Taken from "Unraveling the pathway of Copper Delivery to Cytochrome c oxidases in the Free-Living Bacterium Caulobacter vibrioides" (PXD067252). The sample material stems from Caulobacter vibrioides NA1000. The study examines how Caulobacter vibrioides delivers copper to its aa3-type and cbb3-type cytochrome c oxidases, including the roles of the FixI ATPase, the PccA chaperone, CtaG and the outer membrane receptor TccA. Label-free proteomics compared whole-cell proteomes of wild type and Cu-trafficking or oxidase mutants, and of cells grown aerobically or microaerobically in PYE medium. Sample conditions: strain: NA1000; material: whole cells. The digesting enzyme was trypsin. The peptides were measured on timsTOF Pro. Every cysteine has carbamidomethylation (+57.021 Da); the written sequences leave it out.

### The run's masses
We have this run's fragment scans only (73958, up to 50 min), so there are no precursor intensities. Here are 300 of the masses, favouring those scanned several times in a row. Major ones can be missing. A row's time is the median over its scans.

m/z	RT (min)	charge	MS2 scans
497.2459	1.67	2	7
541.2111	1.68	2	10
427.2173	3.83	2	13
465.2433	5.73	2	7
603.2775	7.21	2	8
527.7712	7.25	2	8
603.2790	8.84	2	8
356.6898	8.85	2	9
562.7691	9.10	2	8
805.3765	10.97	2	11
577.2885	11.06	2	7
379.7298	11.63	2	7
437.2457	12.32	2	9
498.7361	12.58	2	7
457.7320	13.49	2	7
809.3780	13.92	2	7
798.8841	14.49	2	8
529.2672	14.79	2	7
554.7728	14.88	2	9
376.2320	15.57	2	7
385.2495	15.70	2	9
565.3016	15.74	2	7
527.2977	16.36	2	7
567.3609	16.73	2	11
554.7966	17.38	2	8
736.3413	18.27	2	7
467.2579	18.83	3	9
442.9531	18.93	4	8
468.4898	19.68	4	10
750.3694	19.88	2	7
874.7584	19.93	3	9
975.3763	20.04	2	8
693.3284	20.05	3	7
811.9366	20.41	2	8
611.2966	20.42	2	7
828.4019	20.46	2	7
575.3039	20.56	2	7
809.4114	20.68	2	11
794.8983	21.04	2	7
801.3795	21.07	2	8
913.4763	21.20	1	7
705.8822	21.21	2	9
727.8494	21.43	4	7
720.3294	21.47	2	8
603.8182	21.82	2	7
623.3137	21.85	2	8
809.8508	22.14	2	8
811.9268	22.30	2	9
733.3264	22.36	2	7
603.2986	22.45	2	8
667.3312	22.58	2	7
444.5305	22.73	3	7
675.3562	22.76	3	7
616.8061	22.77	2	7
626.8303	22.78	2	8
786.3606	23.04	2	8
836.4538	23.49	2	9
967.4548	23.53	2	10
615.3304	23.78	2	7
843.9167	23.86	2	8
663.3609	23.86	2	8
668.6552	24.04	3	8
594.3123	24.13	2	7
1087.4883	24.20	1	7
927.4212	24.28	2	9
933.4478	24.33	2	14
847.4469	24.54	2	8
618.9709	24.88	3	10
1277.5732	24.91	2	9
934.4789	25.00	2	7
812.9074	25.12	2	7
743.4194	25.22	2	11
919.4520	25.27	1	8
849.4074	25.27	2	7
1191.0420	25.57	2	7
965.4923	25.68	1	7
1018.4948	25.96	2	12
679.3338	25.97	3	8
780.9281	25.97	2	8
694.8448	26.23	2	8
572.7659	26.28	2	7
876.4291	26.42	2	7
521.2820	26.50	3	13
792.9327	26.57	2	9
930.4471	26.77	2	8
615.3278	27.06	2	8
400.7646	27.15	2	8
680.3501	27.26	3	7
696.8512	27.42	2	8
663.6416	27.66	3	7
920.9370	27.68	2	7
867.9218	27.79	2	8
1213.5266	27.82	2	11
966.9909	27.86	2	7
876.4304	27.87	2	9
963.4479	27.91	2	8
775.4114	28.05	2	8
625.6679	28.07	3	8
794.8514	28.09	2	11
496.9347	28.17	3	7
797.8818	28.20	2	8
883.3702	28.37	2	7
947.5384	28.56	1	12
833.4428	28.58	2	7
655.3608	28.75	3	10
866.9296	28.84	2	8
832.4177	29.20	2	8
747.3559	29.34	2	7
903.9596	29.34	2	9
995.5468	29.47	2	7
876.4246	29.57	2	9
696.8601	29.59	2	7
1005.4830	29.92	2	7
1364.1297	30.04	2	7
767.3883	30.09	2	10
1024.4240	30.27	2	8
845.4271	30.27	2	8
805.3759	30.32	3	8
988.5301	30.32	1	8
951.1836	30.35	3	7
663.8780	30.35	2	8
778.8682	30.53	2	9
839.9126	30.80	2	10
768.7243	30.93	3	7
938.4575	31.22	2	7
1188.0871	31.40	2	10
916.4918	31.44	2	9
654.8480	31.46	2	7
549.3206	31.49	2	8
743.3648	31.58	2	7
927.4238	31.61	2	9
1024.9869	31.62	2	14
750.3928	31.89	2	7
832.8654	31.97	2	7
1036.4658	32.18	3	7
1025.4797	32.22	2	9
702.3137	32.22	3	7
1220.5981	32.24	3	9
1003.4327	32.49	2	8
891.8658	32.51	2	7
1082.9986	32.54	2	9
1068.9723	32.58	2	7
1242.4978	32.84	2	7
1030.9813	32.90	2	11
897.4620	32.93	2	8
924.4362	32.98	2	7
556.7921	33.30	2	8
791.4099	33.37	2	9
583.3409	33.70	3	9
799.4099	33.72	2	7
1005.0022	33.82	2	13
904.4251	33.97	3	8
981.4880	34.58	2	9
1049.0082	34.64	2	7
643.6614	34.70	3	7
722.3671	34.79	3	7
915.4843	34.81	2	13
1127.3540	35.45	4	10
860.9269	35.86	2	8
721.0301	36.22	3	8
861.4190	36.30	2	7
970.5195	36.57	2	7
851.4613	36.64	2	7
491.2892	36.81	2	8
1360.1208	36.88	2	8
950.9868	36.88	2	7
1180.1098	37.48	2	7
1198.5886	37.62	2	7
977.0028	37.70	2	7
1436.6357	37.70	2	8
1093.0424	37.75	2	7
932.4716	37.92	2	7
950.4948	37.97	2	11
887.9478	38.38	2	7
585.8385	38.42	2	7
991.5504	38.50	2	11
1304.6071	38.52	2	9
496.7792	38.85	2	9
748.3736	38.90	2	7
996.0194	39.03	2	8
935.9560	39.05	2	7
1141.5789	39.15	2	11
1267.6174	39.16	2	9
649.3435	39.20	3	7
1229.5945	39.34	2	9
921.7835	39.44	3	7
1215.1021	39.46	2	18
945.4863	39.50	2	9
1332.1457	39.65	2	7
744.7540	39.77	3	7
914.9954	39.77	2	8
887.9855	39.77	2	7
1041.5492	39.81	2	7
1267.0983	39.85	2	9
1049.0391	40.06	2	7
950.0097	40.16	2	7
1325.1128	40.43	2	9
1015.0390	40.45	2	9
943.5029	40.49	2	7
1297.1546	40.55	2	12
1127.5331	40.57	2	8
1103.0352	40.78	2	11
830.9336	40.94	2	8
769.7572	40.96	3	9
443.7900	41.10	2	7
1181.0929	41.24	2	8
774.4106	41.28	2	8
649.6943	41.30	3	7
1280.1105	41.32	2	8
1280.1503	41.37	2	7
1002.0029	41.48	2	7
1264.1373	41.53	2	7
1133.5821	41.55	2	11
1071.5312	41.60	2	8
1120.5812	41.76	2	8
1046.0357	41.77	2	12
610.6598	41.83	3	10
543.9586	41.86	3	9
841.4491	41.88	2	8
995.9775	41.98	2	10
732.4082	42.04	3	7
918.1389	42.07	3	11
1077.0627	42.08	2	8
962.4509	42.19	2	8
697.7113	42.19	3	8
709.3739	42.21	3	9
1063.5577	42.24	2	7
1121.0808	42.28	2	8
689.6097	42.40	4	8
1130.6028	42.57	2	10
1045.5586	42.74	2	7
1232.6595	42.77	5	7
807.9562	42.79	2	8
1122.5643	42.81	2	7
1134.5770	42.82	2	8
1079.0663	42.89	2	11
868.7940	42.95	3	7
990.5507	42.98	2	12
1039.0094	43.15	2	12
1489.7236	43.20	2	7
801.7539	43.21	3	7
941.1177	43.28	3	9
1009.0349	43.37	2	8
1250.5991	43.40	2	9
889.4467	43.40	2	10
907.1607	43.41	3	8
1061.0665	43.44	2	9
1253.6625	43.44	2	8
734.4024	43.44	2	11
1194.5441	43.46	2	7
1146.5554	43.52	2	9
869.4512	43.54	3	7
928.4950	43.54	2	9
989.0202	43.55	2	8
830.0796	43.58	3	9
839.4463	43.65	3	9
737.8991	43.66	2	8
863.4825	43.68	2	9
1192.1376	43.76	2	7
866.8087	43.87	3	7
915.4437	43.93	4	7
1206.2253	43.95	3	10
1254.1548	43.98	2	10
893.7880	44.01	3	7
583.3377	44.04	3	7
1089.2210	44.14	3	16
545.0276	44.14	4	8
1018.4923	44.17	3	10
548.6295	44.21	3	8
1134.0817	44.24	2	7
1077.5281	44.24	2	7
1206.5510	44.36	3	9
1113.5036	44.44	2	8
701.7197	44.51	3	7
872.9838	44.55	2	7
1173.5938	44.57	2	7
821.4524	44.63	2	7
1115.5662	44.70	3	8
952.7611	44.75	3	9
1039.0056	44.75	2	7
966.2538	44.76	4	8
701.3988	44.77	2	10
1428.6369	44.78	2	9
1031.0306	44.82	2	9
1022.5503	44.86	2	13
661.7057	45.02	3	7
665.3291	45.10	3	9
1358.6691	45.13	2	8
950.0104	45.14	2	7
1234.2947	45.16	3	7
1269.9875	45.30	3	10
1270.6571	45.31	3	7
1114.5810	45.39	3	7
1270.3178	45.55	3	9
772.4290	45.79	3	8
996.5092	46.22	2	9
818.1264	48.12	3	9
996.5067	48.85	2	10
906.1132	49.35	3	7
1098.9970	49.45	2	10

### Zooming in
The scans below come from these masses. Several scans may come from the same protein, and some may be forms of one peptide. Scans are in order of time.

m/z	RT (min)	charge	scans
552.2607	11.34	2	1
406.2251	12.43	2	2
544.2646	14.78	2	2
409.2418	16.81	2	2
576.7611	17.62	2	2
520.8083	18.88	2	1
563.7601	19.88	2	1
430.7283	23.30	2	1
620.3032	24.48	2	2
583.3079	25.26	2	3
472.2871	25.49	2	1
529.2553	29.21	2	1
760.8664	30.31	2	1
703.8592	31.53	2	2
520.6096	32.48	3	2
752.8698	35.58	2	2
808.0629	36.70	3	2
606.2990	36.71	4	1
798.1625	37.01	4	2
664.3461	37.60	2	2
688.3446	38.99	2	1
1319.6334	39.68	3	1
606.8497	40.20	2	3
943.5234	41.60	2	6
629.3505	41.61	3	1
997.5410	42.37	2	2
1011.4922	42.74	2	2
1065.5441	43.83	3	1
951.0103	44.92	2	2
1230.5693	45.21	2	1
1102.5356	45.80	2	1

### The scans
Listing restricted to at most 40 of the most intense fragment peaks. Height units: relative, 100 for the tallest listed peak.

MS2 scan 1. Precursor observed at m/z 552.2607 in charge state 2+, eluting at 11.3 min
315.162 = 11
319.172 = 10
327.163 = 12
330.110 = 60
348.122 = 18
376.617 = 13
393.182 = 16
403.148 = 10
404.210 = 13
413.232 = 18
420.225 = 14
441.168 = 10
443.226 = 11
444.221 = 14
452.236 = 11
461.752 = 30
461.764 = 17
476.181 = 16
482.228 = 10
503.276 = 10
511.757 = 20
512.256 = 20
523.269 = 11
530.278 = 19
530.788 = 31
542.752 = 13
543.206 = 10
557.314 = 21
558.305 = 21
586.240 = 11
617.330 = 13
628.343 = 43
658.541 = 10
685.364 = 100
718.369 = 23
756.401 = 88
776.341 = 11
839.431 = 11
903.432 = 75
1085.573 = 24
Likeliest peptide: EAM[+15.9949]AGAGPAQGK
Certainty: 90%
From: phosphoenolpyruvate--protein phosphotransferase (ptsP, A0A0H3C823)
Ion assignments:
* 330.110 = b3-H2O+
* 348.122 = b3+
* 476.181 = b5+
* 628.343 = y7+
* 685.364 = y8+
* 756.401 = y9+
* 903.432 = y10+

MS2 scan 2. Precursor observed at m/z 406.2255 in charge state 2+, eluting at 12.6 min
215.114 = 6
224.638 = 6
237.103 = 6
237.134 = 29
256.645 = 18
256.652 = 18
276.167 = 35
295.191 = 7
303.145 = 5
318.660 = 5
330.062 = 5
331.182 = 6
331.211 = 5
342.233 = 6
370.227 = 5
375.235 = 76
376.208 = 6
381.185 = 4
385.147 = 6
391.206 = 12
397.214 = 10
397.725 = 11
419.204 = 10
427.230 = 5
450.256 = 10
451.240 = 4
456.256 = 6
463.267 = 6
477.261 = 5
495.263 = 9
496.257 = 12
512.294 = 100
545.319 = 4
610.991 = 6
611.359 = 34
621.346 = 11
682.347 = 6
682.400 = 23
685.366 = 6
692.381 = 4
Likeliest peptide: EAVHVTR
Certainty: 99%
From: phosphoenolpyruvate--protein phosphotransferase (ptsP, A0A0H3C823)
Ion assignments:
* 237.134 = int. VH
* 256.652 = y4++
* 276.167 = y2+
* 375.235 = y3+
* 419.204 = b4-H2O+
* 495.263 = y4-NH3+
* 512.294 = y4+
* 611.359 = y5+
* 682.400 = y6+

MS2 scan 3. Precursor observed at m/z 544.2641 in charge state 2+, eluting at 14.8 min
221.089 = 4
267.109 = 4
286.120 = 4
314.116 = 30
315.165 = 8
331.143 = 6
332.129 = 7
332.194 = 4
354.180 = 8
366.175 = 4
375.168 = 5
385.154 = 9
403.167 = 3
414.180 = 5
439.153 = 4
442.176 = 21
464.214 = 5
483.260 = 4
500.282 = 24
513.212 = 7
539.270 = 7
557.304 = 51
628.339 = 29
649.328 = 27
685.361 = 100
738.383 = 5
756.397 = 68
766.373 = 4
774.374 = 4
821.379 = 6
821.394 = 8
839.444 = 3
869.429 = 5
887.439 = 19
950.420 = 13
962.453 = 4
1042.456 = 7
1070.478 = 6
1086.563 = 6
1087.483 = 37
Relative to scan 1, this peptide measures about 15.99 Da lighter. Shared peaks include that scan's y7+, y8+ and y9+. Shifted by that mass: scan 1's b3+ to 332.129, y10+ to 887.439.
Likeliest peptide: EAMAGAGPAQGK
Certainty: 99%
From: phosphoenolpyruvate--protein phosphotransferase (ptsP, A0A0H3C823)
Ion assignments:
* 314.116 = b3-H2O+
* 315.165 = y3-NH3+
* 331.143 = int. AMAG
* 332.129 = b3+
* 332.194 = y3+
* 375.168 = a4+
* 385.154 = b4-H2O+
* 403.167 = b4+
* 442.176 = b5-H2O+
* 483.260 = y5-NH3+
* 500.282 = y5+
* 513.212 = b6-H2O+
* 557.304 = y6+
* 628.339 = y7+
* 685.361 = y8+
* 756.397 = y9+
* 887.439 = y10+

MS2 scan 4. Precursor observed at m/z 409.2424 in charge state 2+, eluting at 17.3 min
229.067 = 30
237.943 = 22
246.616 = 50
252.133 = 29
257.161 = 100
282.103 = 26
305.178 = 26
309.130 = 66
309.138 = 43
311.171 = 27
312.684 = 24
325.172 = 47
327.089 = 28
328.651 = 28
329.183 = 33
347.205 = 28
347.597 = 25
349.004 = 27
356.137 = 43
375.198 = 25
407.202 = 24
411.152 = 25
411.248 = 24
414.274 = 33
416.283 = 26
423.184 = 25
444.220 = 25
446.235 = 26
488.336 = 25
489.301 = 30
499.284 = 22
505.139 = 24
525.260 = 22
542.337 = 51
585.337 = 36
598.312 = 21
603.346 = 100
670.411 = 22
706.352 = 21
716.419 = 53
Likeliest peptide: TLNTLQK
Certainty: 90%
From: UvrABC system protein C (uvrC, Q9A4F3)
Ion assignments:
* 257.161 = y2-H2O+
* 311.171 = b3-H2O+
* 329.183 = b3+
* 489.301 = y4+
* 585.337 = y5-H2O+
* 603.346 = y5+
* 716.419 = y6+

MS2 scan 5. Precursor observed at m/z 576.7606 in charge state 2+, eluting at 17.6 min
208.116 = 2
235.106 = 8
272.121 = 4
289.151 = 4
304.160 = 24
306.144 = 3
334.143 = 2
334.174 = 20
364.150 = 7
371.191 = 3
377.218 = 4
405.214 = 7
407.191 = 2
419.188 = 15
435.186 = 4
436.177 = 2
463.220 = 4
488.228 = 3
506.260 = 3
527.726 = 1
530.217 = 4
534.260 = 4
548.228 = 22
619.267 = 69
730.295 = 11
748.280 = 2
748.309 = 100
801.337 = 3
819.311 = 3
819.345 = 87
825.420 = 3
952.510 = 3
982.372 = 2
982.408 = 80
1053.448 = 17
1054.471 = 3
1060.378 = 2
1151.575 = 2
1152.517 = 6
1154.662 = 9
Likeliest peptide: VAYAEAEDER
Certainty: 99%
From: NADP-dependent malic enzyme (CCNA_02704, A0A0H3CCV7)
Ion assignments:
* 235.106 = int. AY
* 304.160 = y2+
* 306.144 = int. AYA
* 334.174 = b3+
* 364.150 = int. YAE
* 377.218 = a4+
* 405.214 = b4+
* 419.188 = y3+
* 435.186 = int. AYAE
* 506.260 = a5+
* 530.217 = y4-H2O+
* 534.260 = b5+
* 548.228 = y4+
* 619.267 = y5+
* 730.295 = y6-H2O+
* 748.309 = y6+
* 801.337 = y7-H2O+
* 819.345 = y7+
* 982.408 = y8+
* 1053.448 = y9+
* 1152.517 = p+

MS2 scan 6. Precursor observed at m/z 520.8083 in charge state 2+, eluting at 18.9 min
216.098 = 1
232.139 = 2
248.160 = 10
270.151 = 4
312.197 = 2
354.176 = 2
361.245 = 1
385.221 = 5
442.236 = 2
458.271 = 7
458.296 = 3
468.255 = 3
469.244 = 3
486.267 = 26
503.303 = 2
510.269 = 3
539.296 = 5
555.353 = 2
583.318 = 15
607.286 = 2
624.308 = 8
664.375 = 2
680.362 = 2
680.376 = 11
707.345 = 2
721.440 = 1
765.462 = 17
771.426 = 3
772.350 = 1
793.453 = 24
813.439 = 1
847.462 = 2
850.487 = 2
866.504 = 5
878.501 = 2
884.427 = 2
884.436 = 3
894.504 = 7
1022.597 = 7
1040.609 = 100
Likeliest peptide: LRDTPPITK
Certainty: 99%
From: phosphoenolpyruvate--protein phosphotransferase (ptsP, A0A0H3C823)
Ion assignments:
* 248.160 = y2+
* 361.245 = y3+
* 385.221 = b3+
* 458.271 = a4+
* 458.296 = y4+
* 468.255 = b4-H2O+
* 469.244 = b4-NH3+
* 486.267 = b4+
* 555.353 = y5+
* 583.318 = b5+
* 680.376 = b6+
* 765.462 = a7+
* 771.426 = y7+
* 793.453 = b7+
* 866.504 = a8+
* 894.504 = b8+
* 1040.609 = p+

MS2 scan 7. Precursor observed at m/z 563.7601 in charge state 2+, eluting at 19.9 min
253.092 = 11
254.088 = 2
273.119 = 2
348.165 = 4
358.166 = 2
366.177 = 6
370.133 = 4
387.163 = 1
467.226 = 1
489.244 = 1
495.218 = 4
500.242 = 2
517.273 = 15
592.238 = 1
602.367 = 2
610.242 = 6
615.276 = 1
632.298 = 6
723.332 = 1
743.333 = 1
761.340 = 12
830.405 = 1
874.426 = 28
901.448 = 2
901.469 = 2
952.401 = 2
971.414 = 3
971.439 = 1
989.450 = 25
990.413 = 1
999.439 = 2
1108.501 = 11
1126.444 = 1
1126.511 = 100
Likeliest peptide: HDLEDLNDR
Certainty: 99%
From: phosphoenolpyruvate--protein phosphotransferase (ptsP, A0A0H3C823)
Ion assignments:
* 253.092 = b2+
* 273.119 = y2-NH3+
* 348.165 = b3-H2O+
* 366.177 = b3+
* 387.163 = y3-NH3+
* 467.226 = a4+
* 495.218 = b4+
* 500.242 = y4-NH3+
* 517.273 = y4+
* 592.238 = b5-H2O+
* 610.242 = b5+
* 615.276 = y5-NH3+
* 632.298 = y5+
* 723.332 = b6+
* 743.333 = y6-H2O+
* 761.340 = y6+
* 874.426 = y7+
* 952.401 = b8+
* 971.439 = y8-H2O+
* 989.450 = y8+
* 1126.511 = p+

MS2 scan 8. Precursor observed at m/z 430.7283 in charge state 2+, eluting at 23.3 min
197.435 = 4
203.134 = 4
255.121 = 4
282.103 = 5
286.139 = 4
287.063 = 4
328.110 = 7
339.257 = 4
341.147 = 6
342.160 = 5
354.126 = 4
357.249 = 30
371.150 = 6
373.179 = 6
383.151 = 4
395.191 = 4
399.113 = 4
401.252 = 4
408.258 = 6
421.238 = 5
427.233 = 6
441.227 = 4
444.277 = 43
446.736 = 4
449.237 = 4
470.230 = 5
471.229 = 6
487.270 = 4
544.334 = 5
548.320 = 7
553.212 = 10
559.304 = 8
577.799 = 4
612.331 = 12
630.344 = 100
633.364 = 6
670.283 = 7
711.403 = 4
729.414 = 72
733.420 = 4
Likeliest peptide: MVADSPLK
Certainty: 99%
From: NADP-dependent malic enzyme (CCNA_02704, A0A0H3CCV7)
Ion assignments:
* 286.139 = int. VAD
* 357.249 = y3+
* 444.277 = y4+
* 559.304 = y5+
* 612.331 = y6-H2O+
* 630.344 = y6+
* 711.403 = y7-H2O+
* 729.414 = y7+

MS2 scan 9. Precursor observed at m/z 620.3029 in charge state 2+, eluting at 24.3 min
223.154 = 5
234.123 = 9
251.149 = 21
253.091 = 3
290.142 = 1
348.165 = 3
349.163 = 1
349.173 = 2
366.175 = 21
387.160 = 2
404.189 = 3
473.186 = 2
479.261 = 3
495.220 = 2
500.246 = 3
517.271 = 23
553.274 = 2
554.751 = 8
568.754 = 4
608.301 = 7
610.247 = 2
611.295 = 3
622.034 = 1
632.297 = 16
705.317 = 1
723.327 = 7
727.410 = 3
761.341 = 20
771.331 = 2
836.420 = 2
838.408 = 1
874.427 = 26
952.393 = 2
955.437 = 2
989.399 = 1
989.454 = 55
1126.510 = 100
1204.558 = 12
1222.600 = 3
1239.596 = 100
Relative to scan 7, this peptide measures about 113.09 Da heavier. Shared peaks include that scan's y4+, y5+, y6+, y7+ and y8+. Shifted by that mass: scan 7's b2+ to 366.175 (b3+ here), b3+ to 479.261 (b4+ here), b4+ to 608.301 (b5+ here), b5+ to 723.327 (b6+ here), b6+ to 836.420 (b7+ here).
Likeliest peptide: LHDLEDLNDR
Certainty: 99%
From: phosphoenolpyruvate--protein phosphotransferase (ptsP, A0A0H3C823)
Ion assignments:
* 223.154 = a2+
* 251.149 = b2+
* 253.091 = int. HD
* 290.142 = y2+
* 348.165 = b3-H2O+
* 366.175 = b3+
* 387.160 = y3-NH3+
* 404.189 = y3+
* 473.186 = int. DLED
* 479.261 = b4+
* 495.220 = int. HDLE
* 500.246 = y4-NH3+
* 517.271 = y4+
* 554.751 = y9-H2O++
* 608.301 = b5+
* 611.295 = p-H2O++
* 632.297 = y5+
* 705.317 = b6-H2O+
* 723.327 = b6+
* 761.341 = y6+
* 836.420 = b7+
* 874.427 = y7+
* 989.454 = y8+
* 1126.510 = y9+
* 1239.596 = p+

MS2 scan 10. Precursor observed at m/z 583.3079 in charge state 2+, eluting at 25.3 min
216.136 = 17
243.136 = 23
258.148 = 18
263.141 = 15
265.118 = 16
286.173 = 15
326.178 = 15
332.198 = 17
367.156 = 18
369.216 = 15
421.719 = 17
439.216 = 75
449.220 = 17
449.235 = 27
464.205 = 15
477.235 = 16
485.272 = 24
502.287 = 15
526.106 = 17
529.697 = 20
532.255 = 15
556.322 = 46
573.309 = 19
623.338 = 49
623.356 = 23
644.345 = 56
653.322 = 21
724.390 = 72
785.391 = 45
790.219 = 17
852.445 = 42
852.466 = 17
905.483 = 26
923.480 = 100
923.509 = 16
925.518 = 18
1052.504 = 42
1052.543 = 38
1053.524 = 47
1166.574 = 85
Likeliest peptide: LEAQTALYEK
Certainty: 99%
From: phosphoenolpyruvate--protein phosphotransferase (ptsP, A0A0H3C823)
Ion assignments:
* 243.136 = b2+
* 258.148 = y2-H2O+
* 286.173 = a3+
* 439.216 = y3+
* 449.235 = int. TALY
* 477.235 = int. ALYE
* 623.338 = y5+
* 724.390 = y6+
* 852.445 = y7+
* 905.483 = y8-H2O+
* 923.480 = y8+
* 1052.543 = y9+

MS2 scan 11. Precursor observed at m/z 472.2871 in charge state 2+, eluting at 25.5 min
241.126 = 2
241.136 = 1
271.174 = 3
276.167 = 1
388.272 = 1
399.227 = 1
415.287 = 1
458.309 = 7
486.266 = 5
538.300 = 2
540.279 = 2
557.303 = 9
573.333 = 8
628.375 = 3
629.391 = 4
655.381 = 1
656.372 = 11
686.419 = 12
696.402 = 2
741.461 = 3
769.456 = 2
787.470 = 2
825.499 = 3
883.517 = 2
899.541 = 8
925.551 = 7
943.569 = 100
Likeliest peptide: TRLDAVLR
Certainty: 99%
From: ABC transporter, ATP-binding protein cydC (cydC, A0A0H3C4M4)
Ion assignments:
* 241.126 = b2-NH3+
* 271.174 = y2-NH3+
* 399.227 = int. LDAV
* 458.309 = y4+
* 486.266 = b4+
* 540.279 = b5-NH3+
* 557.303 = b5+
* 573.333 = y5+
* 628.375 = a6+
* 656.372 = b6+
* 686.419 = y6+
* 741.461 = a7+
* 769.456 = b7+
* 825.499 = y7-NH3+
* 943.569 = p+

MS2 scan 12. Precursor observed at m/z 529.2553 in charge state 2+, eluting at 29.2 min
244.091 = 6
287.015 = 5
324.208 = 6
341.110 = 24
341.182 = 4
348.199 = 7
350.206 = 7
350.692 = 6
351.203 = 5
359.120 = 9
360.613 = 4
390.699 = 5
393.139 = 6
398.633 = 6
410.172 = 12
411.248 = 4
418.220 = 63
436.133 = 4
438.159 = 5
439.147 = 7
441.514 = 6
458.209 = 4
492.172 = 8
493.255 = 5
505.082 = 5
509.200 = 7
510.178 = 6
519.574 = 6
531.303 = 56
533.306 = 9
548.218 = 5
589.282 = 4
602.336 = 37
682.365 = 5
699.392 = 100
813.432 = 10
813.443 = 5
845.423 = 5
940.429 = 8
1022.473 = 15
Likeliest peptide: EDNPALGWR
Certainty: 99%
From: phosphoenolpyruvate--protein phosphotransferase (ptsP, A0A0H3C823)
Ion assignments:
* 341.110 = b3-H2O+
* 350.206 = y6++
* 359.120 = b3+
* 418.220 = y3+
* 438.159 = b4-H2O+
* 439.147 = b4-NH3+
* 509.200 = b5-H2O+
* 510.178 = b5-NH3+
* 531.303 = y4+
* 602.336 = y5+
* 682.365 = y6-NH3+
* 699.392 = y6+
* 813.432 = y7+

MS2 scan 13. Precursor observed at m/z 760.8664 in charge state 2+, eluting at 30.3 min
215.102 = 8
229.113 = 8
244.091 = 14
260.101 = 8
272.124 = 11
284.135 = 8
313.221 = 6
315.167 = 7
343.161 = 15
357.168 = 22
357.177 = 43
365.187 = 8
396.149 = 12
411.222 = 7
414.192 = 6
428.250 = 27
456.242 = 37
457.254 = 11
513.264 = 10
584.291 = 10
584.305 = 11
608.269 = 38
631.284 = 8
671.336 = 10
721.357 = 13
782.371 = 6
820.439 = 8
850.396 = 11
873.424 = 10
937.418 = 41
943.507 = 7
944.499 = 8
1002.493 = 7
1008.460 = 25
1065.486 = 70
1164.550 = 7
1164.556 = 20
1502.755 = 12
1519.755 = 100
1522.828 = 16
Likeliest peptide: GALDVGASEINEAM[+15.9949]K
Certainty: 98%
From: NADP-dependent malic enzyme (CCNA_02704, A0A0H3CCV7)
Ion assignments:
* 215.102 = int. DV
* 244.091 = int. NE
* 272.124 = int. DVG
* 315.167 = int. VGAS
* 343.161 = int. DVGA
* 357.177 = b4+
* 365.187 = y3+
* 428.250 = a5+
* 456.242 = b5+
* 513.264 = b6+
* 584.305 = b7+
* 608.269 = y5+
* 631.284 = y12-H2O++
* 671.336 = b8+
* 721.357 = y6+
* 782.371 = b9-H2O+
* 850.396 = y7+
* 873.424 = y8-CH4SO+
* 937.418 = y8+
* 1008.460 = y9+
* 1065.486 = y10+
* 1164.556 = y11+

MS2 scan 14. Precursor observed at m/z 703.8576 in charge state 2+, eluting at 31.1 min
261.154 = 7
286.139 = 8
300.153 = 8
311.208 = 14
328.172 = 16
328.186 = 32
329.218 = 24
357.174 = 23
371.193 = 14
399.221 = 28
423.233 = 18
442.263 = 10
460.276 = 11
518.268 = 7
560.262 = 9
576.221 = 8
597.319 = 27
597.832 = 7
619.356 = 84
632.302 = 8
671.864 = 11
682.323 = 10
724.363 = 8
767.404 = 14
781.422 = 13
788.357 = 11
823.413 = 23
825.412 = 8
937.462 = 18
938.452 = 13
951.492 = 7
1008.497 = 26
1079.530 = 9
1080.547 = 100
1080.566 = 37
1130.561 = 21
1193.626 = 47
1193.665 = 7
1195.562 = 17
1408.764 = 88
Likeliest peptide: VLDAANGM[+15.9949]PVTFR
Certainty: 99%
From: phosphoenolpyruvate--protein phosphotransferase (ptsP, A0A0H3C823)
Ion assignments:
* 300.153 = int. LDA
* 328.186 = b3+
* 371.193 = int. LDAA
* 399.221 = b4+
* 423.233 = y3+
* 619.356 = y5+
* 724.363 = b8-CH4SO+
* 788.357 = b8+
* 823.413 = y7+
* 937.462 = y8+
* 1008.497 = y9+
* 1079.530 = y10+
* 1130.561 = y11-CH4SO+

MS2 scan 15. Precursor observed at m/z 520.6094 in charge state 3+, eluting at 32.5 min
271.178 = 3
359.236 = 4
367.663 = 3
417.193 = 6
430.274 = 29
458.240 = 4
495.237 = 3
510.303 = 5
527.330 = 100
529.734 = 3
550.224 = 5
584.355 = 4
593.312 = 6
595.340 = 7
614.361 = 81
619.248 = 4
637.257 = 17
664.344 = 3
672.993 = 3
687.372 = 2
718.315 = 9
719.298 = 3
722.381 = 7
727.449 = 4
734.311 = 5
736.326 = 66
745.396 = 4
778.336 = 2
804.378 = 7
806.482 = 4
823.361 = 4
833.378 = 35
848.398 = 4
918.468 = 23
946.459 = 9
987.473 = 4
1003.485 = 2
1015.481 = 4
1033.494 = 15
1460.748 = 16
Likeliest peptide: VSDRYDPLSPAALR
Certainty: 99%
From: phosphoenolpyruvate--protein phosphotransferase (ptsP, A0A0H3C823)
Ion assignments:
* 271.178 = y2-NH3+
* 359.236 = y3+
* 417.193 = b7++
* 430.274 = y4+
* 458.240 = b4+
* 510.303 = y5-NH3+
* 527.330 = y5+
* 550.224 = int. DRYD
* 614.361 = y6+
* 718.315 = b6-H2O+
* 719.298 = b6-NH3+
* 727.449 = y7+
* 736.326 = b6+
* 806.482 = y8-H2O+
* 833.378 = b7+
* 918.468 = a8+
* 946.459 = b8+
* 1015.481 = b9-H2O+
* 1033.494 = b9+
* 1460.748 = y13+

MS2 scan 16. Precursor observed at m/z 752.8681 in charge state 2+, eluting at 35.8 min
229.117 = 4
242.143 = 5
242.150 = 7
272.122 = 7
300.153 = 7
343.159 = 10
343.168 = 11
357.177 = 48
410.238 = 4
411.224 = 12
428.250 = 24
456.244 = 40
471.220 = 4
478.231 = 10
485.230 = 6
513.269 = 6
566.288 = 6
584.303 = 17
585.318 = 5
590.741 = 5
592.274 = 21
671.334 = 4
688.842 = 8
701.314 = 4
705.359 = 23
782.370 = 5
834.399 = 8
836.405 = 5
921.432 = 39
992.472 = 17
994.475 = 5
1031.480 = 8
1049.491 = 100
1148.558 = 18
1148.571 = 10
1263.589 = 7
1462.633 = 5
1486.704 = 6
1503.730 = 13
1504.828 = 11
Compared with scan 13, this peptide measures about 16.00 Da lighter. The peaks in common include that scan's b4+, b5+, b6+, b7+ and b8+. Moved by the same mass: that scan's y5+ to 592.274, y6+ to 705.359, y7+ to 834.399, y8+ to 921.432, y9+ to 992.472.
Likeliest peptide: GALDVGASEINEAMK
Certainty: 99%
From: NADP-dependent malic enzyme (CCNA_02704, A0A0H3CCV7)
Ion assignments:
* 229.117 = int. LD
* 242.150 = b3+
* 272.122 = int. DVG
* 300.153 = int. ALD
* 343.159 = int. DVGA
* 357.177 = b4+
* 428.250 = a5+
* 456.244 = b5+
* 478.231 = y4+
* 513.269 = b6+
* 566.288 = b7-H2O+
* 584.303 = b7+
* 592.274 = y5+
* 671.334 = b8+
* 688.842 = y13++
* 705.359 = y6+
* 782.370 = b9-H2O+
* 834.399 = y7+
* 921.432 = y8+
* 992.472 = y9+
* 1031.480 = y10-H2O+
* 1049.491 = y10+
* 1148.558 = y11+
* 1263.589 = y12+

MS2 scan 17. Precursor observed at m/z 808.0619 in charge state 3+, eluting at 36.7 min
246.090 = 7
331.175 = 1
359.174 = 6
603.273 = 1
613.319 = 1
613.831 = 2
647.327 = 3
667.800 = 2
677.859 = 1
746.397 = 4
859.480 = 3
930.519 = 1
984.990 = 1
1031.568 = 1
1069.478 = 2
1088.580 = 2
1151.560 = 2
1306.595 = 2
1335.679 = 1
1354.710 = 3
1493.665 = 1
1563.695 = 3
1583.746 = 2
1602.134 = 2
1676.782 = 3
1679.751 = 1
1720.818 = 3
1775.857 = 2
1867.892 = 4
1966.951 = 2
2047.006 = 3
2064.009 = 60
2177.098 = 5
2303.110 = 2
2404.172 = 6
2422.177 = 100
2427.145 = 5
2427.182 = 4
Likeliest peptide: MNIPVFHDDQHGTAIVCAAAVR
Certainty: 99%
From: NADP-dependent malic enzyme (CCNA_02704, A0A0H3CCV7)
Ion assignments:
* 246.090 = b2+
* 331.175 = a3+
* 359.174 = b3+
* 613.319 = y12++
* 647.327 = y6+
* 667.800 = b11++
* 746.397 = y7+
* 859.480 = y8+
* 930.519 = y9+
* 1031.568 = y10+
* 1069.478 = b9+
* 1088.580 = y11+
* 1335.679 = y13-H2O+
* 1563.695 = b14+
* 1583.746 = y15+
* 1676.782 = b15+
* 1720.818 = y16+
* 1775.857 = b16+
* 1867.892 = y17+
* 1966.951 = y18+
* 2064.009 = y19+
* 2177.098 = y20+
* 2422.177 = p+

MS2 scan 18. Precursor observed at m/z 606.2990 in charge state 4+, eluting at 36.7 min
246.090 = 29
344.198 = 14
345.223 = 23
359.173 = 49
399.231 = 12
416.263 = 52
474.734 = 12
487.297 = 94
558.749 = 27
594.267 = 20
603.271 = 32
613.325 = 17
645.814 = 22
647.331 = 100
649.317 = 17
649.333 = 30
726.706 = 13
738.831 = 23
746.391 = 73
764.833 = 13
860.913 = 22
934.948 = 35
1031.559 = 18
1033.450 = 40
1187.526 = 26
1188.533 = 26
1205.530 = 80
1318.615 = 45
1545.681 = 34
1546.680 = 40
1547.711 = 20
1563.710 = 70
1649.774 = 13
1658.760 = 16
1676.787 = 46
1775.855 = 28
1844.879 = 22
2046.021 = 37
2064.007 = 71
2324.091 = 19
Same neutral mass as scan 17, in a different charge state and at about the same time. The peaks in common include that scan's b14+, b15+, b16+, y6+, y7+, y10+, y12++ and y19+.
Likeliest peptide: MNIPVFHDDQHGTAIVCAAAVR
Certainty: 99%
From: NADP-dependent malic enzyme (CCNA_02704, A0A0H3CCV7)
Ion assignments:
* 246.090 = b2+
* 344.198 = int. PVF
* 345.223 = y3+
* 359.173 = b3+
* 399.231 = y4-NH3+
* 416.263 = y4+
* 487.297 = y5+
* 613.325 = y12++
* 647.331 = y6+
* 746.391 = y7+
* 860.913 = y16++
* 1031.559 = y10+
* 1545.681 = b14-H2O+
* 1546.680 = b14-NH3+
* 1563.710 = b14+
* 1658.760 = b15-H2O+
* 1676.787 = b15+
* 1775.855 = b16+
* 2046.021 = y19-H2O+
* 2064.007 = y19+

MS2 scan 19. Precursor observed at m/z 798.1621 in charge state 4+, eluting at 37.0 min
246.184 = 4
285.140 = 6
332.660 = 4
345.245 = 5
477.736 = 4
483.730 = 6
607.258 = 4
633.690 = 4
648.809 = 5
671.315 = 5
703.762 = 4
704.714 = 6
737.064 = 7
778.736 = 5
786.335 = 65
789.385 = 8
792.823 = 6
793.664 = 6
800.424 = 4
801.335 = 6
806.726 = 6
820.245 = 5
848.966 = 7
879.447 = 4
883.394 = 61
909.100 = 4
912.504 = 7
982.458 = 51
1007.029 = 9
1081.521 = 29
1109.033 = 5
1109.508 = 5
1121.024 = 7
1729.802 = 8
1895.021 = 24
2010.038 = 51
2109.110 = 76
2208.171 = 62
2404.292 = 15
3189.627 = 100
Likeliest peptide: DRVNEGDPVVVDAETQEAWLRPRPDVVK
Certainty: 90%
From: phosphoenolpyruvate--protein phosphotransferase (ptsP, A0A0H3C823)
Ion assignments:
* 246.184 = y2+
* 345.245 = y3+
* 671.315 = b6+
* 786.335 = b7+
* 793.664 = p-H2O++++
* 883.394 = b8+
* 912.504 = y15++
* 982.458 = b9+
* 1081.521 = b10+
* 1895.021 = y16+
* 2010.038 = y17+
* 2109.110 = y18+
* 2208.171 = y19+
* 2404.292 = y21+
* 3189.627 = p+

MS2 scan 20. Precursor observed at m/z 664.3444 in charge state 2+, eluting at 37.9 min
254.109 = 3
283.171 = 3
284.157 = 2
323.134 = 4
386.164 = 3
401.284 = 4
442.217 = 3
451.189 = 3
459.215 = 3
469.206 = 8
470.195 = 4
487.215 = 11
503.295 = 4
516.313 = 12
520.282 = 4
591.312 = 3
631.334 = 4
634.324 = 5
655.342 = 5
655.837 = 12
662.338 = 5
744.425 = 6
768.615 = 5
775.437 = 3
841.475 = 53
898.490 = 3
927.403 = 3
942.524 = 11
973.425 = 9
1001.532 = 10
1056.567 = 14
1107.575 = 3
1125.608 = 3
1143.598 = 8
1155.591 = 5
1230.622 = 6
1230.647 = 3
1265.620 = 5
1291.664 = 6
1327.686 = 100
Likeliest peptide: PSSNTPLDDLIR
Certainty: 99%
From: ABC transporter, ATP-binding protein cydC (cydC, A0A0H3C4M4)
Ion assignments:
* 386.164 = b4+
* 401.284 = y3+
* 459.215 = a5+
* 469.206 = b5-H2O+
* 487.215 = b5+
* 516.313 = y4+
* 631.334 = y5+
* 655.342 = p-H2O++
* 655.837 = p-NH3++
* 744.425 = y6+
* 841.475 = y7+
* 927.403 = b9+
* 942.524 = y8+
* 1056.567 = y9+
* 1143.598 = y10+
* 1230.622 = y11+
* 1327.686 = p+

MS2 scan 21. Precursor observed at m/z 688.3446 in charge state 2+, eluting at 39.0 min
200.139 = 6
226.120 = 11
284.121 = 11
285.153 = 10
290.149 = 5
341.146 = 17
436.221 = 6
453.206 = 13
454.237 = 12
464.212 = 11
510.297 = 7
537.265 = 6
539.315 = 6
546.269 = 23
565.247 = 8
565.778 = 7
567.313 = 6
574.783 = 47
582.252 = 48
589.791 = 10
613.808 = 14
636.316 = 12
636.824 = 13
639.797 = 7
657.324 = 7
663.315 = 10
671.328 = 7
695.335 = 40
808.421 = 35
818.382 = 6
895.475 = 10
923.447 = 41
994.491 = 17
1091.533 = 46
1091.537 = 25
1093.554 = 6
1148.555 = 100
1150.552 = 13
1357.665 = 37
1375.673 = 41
Likeliest peptide: NLGPADLLEYDR
Certainty: 99%
From: phosphoenolpyruvate--protein phosphotransferase (ptsP, A0A0H3C823)
Ion assignments:
* 200.139 = a2+
* 226.120 = int. GPA
* 285.153 = b3+
* 290.149 = y2+
* 341.146 = int. GPAD
* 436.221 = b5-NH3+
* 453.206 = y3+
* 537.265 = y9-H2O++
* 546.269 = y9++
* 565.778 = y10-H2O++
* 574.783 = y10++
* 582.252 = y4+
* 695.335 = y5+
* 808.421 = y6+
* 923.447 = y7+
* 994.491 = y8+
* 1091.537 = y9+
* 1148.555 = y10+

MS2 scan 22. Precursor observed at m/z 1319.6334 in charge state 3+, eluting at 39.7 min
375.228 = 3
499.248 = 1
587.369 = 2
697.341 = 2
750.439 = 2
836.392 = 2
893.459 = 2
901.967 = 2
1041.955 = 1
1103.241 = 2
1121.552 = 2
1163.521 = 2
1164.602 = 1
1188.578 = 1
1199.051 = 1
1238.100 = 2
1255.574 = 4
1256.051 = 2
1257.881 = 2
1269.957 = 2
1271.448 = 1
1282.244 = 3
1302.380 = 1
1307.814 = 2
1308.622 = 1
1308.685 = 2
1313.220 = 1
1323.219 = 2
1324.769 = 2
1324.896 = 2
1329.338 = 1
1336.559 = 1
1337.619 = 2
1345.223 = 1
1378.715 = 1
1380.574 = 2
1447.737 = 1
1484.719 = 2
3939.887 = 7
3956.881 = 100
Likeliest peptide: TNVVDSATNSHNYDVVYSSTGIANPVSGNNEYLVDIK
Certainty: 60%
Alternative assignments: other - 40%
From: Flagellar hook protein FlgE (flgE, P35806), if the peptide is right
Ion assignments:
* 375.228 = y3+
* 587.369 = y5+
* 750.439 = y6+
* 893.459 = y17-NH3++
* 901.967 = y17++
* 1164.602 = y10+
* 1255.574 = b24++
* 1447.737 = y13+
* 1484.719 = y27++
* 3956.881 = p+

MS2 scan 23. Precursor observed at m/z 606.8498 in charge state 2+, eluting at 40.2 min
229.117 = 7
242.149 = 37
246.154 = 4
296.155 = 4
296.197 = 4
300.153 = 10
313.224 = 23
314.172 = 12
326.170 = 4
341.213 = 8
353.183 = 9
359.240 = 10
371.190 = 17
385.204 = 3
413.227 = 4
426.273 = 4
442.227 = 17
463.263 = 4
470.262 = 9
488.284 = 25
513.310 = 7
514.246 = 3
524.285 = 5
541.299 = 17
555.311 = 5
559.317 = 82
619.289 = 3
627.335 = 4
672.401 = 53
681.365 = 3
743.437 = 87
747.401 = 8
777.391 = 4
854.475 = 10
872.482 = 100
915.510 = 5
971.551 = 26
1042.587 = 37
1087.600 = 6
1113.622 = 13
Likeliest peptide: VAAVEAIAELAR
Certainty: 99%
From: NADP-dependent malic enzyme (CCNA_02704, A0A0H3CCV7)
Ion assignments:
* 229.117 = int. VE
* 242.149 = b3+
* 246.154 = y2+
* 300.153 = int. AVE
* 313.224 = a4+
* 314.172 = int. EAI
* 341.213 = b4+
* 359.240 = y3+
* 371.190 = int. AAVE
* 470.262 = b5+
* 488.284 = y4+
* 541.299 = b6+
* 559.317 = y5+
* 672.401 = y6+
* 743.437 = y7+
* 854.475 = b9+
* 872.482 = y8+
* 971.551 = y9+
* 1042.587 = y10+
* 1113.622 = y11+

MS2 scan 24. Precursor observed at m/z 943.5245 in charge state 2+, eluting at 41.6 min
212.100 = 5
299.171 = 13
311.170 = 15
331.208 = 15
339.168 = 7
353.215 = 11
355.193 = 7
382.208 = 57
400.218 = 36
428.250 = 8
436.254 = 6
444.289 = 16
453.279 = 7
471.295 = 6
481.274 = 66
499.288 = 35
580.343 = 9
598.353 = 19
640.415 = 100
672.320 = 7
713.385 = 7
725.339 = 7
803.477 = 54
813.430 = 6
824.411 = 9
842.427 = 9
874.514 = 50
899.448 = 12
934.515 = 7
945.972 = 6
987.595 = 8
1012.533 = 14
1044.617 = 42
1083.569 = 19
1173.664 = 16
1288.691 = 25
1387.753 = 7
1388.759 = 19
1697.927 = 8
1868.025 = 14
Likeliest peptide: AVQTVVDEGLAYPVLVGR
Certainty: 99%
From: NADP-dependent malic enzyme (CCNA_02704, A0A0H3CCV7)
Ion assignments:
* 299.171 = b3+
* 331.208 = y3+
* 382.208 = b4-H2O+
* 400.218 = b4+
* 428.250 = int. VQTV
* 444.289 = y4+
* 471.295 = a5+
* 481.274 = b5-H2O+
* 499.288 = b5+
* 580.343 = b6-H2O+
* 598.353 = b6+
* 640.415 = y6+
* 713.385 = b7+
* 803.477 = y7+
* 824.411 = b8-H2O+
* 842.427 = b8+
* 874.514 = y8+
* 899.448 = b9+
* 934.515 = p-H2O++
* 987.595 = y9+
* 1012.533 = b10+
* 1044.617 = y10+
* 1083.569 = b11+
* 1173.664 = y11+
* 1288.691 = y12+
* 1387.753 = y13+
* 1697.927 = y16-H2O+

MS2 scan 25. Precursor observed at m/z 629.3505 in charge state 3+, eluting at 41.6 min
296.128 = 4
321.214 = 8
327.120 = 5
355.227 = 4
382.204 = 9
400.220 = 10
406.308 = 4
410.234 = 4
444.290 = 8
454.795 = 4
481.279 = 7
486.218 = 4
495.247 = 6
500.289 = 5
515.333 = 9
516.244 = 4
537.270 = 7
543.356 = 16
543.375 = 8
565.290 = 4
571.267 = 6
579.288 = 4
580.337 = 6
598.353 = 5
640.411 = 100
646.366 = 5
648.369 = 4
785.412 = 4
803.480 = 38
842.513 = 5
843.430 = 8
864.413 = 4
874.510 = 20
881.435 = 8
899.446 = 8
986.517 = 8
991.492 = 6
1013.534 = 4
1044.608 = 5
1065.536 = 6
Same neutral mass as scan 24, at another charge and at about the same time. The peaks in common include that scan's b4+, b6+, b9+, y4+, y6+, y7+, y8+ and y10+.
Likeliest peptide: AVQTVVDEGLAYPVLVGR
Certainty: 99%
From: NADP-dependent malic enzyme (CCNA_02704, A0A0H3CCV7)
Ion assignments:
* 382.204 = b4-H2O+
* 400.220 = b4+
* 444.290 = y4+
* 481.279 = b5-H2O+
* 543.356 = y5+
* 580.337 = b6-H2O+
* 598.353 = b6+
* 640.411 = y6+
* 803.480 = y7+
* 874.510 = y8+
* 881.435 = b9-H2O+
* 899.446 = b9+
* 1044.608 = y10+
* 1065.536 = b11-H2O+

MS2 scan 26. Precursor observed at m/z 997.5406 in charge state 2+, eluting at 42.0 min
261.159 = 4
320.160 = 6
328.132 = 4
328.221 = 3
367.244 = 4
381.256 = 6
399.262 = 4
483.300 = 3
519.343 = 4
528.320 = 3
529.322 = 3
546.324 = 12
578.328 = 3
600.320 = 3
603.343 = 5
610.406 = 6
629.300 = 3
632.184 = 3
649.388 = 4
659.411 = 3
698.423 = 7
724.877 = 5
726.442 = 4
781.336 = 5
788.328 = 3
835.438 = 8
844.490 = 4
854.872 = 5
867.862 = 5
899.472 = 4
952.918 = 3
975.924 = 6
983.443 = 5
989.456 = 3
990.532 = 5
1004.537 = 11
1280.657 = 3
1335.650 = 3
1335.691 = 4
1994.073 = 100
Likeliest peptide: IITAFLGQFYDDKPIPR
Certainty: 90%
From: UvrABC system protein C (uvrC, Q9A4F3)
Ion assignments:
* 320.160 = int. TAF
* 328.221 = b3+
* 367.244 = y3-H2O+
* 381.256 = b4-H2O+
* 399.262 = b4+
* 528.320 = b5-H2O+
* 546.324 = b5+
* 610.406 = y5+
* 659.411 = b6+
* 698.423 = b7-H2O+
* 724.877 = y12++
* 844.490 = b8+
* 1335.650 = y11+
* 1994.073 = p+

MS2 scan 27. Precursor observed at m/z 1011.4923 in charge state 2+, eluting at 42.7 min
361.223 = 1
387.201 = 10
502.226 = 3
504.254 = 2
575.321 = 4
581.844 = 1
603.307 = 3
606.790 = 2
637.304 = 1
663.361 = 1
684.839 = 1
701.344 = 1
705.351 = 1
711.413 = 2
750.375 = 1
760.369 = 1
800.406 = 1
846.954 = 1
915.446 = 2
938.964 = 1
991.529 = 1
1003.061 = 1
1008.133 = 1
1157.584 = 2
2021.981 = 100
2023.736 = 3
Likeliest peptide: FAGIDVFDIEVDAKDPDR
Certainty: 90%
From: NADP-dependent malic enzyme (CCNA_02704, A0A0H3CCV7)
Ion assignments:
* 387.201 = y3+
* 502.226 = y4+
* 504.254 = b5+
* 575.321 = a6+
* 603.307 = b6+
* 701.344 = y6+
* 750.375 = b7+
* 915.446 = y8+
* 1157.584 = y10+
* 2021.981 = p+

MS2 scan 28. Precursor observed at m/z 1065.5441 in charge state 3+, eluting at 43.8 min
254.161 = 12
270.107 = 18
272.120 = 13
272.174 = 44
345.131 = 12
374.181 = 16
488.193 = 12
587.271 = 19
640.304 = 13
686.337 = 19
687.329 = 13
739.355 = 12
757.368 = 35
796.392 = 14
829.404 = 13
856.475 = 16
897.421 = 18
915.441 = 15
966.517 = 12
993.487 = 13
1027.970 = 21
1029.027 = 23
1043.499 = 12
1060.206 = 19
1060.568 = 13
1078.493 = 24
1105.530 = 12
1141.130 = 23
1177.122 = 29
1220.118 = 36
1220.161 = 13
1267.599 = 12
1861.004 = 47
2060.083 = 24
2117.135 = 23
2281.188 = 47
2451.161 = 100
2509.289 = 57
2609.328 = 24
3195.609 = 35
Likeliest peptide: AEASEVVASAYGGAAPVFGSQYIIPKPFDPR
Certainty: 90%
From: NADP-dependent malic enzyme (CCNA_02704, A0A0H3CCV7)
Ion assignments:
* 254.161 = y2-H2O+
* 272.120 = b3+
* 272.174 = y2+
* 488.193 = b5+
* 587.271 = b6+
* 686.337 = b7+
* 739.355 = b8-H2O+
* 757.368 = b8+
* 856.475 = y7+
* 897.421 = b10-H2O+
* 915.441 = b10+
* 966.517 = y17++
* 1078.493 = b11+
* 1861.004 = y16+
* 2060.083 = y19+
* 2117.135 = y20+
* 2509.289 = y24+

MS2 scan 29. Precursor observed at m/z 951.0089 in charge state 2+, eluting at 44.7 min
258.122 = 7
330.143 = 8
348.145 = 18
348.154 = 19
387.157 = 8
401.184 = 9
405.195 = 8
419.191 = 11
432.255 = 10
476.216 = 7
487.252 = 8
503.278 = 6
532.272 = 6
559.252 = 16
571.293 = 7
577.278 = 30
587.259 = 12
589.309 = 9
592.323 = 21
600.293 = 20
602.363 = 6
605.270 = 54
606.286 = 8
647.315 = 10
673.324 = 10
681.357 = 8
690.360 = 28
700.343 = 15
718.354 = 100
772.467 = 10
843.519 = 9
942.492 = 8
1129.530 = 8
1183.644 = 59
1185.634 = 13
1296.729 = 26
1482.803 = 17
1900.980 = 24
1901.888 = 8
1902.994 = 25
Likeliest peptide: EAFAWLPQDAGLVAGTVR
Certainty: 90%
From: ABC transporter, ATP-binding protein cydC (cydC, A0A0H3C4M4)
Ion assignments:
* 258.122 = int. AW
* 330.143 = b3-H2O+
* 348.154 = b3+
* 401.184 = b4-H2O+
* 419.191 = b4+
* 432.255 = y4+
* 577.278 = a5+
* 587.259 = b5-H2O+
* 592.323 = y12++
* 602.363 = y6+
* 605.270 = b5+
* 690.360 = a6+
* 700.343 = b6-H2O+
* 718.354 = b6+
* 772.467 = y8+
* 942.492 = p-NH3++
* 1129.530 = b10+
* 1183.644 = y12+
* 1296.729 = y13+
* 1482.803 = y14+
* 1900.980 = p+

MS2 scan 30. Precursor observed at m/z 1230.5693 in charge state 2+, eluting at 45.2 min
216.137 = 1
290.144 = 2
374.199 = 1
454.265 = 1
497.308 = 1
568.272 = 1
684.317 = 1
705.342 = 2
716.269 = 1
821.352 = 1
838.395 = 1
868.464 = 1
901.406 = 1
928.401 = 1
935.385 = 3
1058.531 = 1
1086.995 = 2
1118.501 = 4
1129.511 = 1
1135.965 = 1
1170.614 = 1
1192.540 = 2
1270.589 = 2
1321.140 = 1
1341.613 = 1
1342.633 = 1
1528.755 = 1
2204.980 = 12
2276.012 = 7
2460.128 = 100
Likeliest peptide: LAAPTASDEDLWAALDDACLADR
Certainty: 90%
From: ABC transporter, ATP-binding protein cydC (cydC, A0A0H3C4M4)
Ion assignments:
* 290.144 = y2+
* 454.265 = b5+
* 705.342 = y6+
* 838.395 = b9-H2O+
* 935.385 = y8+
* 1129.511 = y21-H2O++
* 1270.589 = b12+
* 1341.613 = b13+
* 2204.980 = y20+
* 2276.012 = y21+
* 2460.128 = p+

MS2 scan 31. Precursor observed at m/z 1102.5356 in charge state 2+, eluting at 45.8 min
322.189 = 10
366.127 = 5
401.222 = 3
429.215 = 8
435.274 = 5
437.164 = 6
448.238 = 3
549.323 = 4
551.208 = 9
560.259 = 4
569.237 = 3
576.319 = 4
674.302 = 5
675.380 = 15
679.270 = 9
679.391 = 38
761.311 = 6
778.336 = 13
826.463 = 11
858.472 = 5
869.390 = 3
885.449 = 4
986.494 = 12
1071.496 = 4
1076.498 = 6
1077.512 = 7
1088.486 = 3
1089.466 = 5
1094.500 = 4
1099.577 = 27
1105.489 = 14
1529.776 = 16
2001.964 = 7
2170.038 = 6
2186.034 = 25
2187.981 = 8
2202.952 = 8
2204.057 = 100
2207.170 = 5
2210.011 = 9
Likeliest peptide: SDYANQVNNVLCFPFIFR
Certainty: 99%
From: NADP-dependent malic enzyme (CCNA_02704, A0A0H3CCV7)
Ion assignments:
* 322.189 = y2+
* 366.127 = b3+
* 435.274 = y3+
* 437.164 = b4+
* 551.208 = b5+
* 679.270 = b6+
* 679.391 = y5+
* 761.311 = b7-NH3+
* 778.336 = b7+
* 826.463 = y6+
* 986.494 = y7+
* 1088.486 = b10-NH3+
* 1099.577 = y8+
* 1105.489 = b10+
* 2001.964 = y16+
* 2204.057 = p+

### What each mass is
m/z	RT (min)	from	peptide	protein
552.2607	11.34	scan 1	EAM[+15.9949]AGAGPAQGK	ptsP
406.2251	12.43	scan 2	EAVHVTR	ptsP
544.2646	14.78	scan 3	EAMAGAGPAQGK	ptsP
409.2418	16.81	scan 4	TLNTLQK	uvrC
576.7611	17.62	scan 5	VAYAEAEDER	NADP-dependent malic enzyme (A0A0H3CCV7)
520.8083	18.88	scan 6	LRDTPPITK	ptsP
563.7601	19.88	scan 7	HDLEDLNDR	ptsP
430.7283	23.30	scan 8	MVADSPLK	NADP-dependent malic enzyme (A0A0H3CCV7)
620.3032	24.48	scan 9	LHDLEDLNDR	ptsP
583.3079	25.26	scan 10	LEAQTALYEK	ptsP
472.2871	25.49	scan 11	TRLDAVLR	cydC
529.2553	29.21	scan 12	EDNPALGWR	ptsP
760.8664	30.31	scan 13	GALDVGASEINEAM[+15.9949]K	NADP-dependent malic enzyme (A0A0H3CCV7)
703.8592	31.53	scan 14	VLDAANGM[+15.9949]PVTFR	ptsP
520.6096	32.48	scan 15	VSDRYDPLSPAALR	ptsP
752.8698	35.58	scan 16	GALDVGASEINEAMK	NADP-dependent malic enzyme (A0A0H3CCV7)
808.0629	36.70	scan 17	MNIPVFHDDQHGTAIVCAAAVR	NADP-dependent malic enzyme (A0A0H3CCV7)
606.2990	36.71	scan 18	MNIPVFHDDQHGTAIVCAAAVR	NADP-dependent malic enzyme (A0A0H3CCV7)
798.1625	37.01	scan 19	DRVNEGDPVVVDAETQEAWLRPRPDVVK	ptsP
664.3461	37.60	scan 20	PSSNTPLDDLIR	cydC
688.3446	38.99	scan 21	NLGPADLLEYDR	ptsP
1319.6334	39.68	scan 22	TNVVDSATNSHNYDVVYSSTGIANPVSGNNEYLVDIK (uncertain)	flgE, if the peptide is right
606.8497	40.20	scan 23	VAAVEAIAELAR	NADP-dependent malic enzyme (A0A0H3CCV7)
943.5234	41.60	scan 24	AVQTVVDEGLAYPVLVGR	NADP-dependent malic enzyme (A0A0H3CCV7)
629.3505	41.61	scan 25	AVQTVVDEGLAYPVLVGR	NADP-dependent malic enzyme (A0A0H3CCV7)
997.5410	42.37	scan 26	IITAFLGQFYDDKPIPR	uvrC
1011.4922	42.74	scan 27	FAGIDVFDIEVDAKDPDR	NADP-dependent malic enzyme (A0A0H3CCV7)
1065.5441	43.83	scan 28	AEASEVVASAYGGAAPVFGSQYIIPKPFDPR	NADP-dependent malic enzyme (A0A0H3CCV7)
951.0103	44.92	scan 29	EAFAWLPQDAGLVAGTVR	cydC
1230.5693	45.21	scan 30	LAAPTASDEDLWAALDDACLADR	cydC
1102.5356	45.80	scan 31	SDYANQVNNVLCFPFIFR	NADP-dependent malic enzyme (A0A0H3CCV7)

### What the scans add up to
- Scans 1, 2, 3, 6, 7, 9, 10, 12, 14, 15, 19 and 21: 11 peptides of phosphoenolpyruvate--protein phosphotransferase (ptsP, A0A0H3C823). These scans cover residues 20-31, 70-76, 307-316, 341-352, 389-416, 435-443, 489-511, 529-537 and 649-662 of its 754 residues.
- Scans 4 and 26: 2 peptides of UvrABC system protein C (uvrC, Q9A4F3). These scans cover residues 161-167 and 324-340 of its 640 residues.
- Scans 5, 8, 13, 16, 17, 18, 23, 24, 25, 27, 28 and 31: 9 peptides of NADP-dependent malic enzyme (CCNA_02704, A0A0H3CCV7). These scans cover residues 101-118, 154-175, 311-386, 444-453, 457-474 and 680-687 of its 758 residues.
- Scans 11, 20, 29 and 30: 4 peptides of ABC transporter, ATP-binding protein cydC (cydC, A0A0H3C4M4). These scans cover residues 2-13, 313-320, 379-396 and 401-423 of its 532 residues.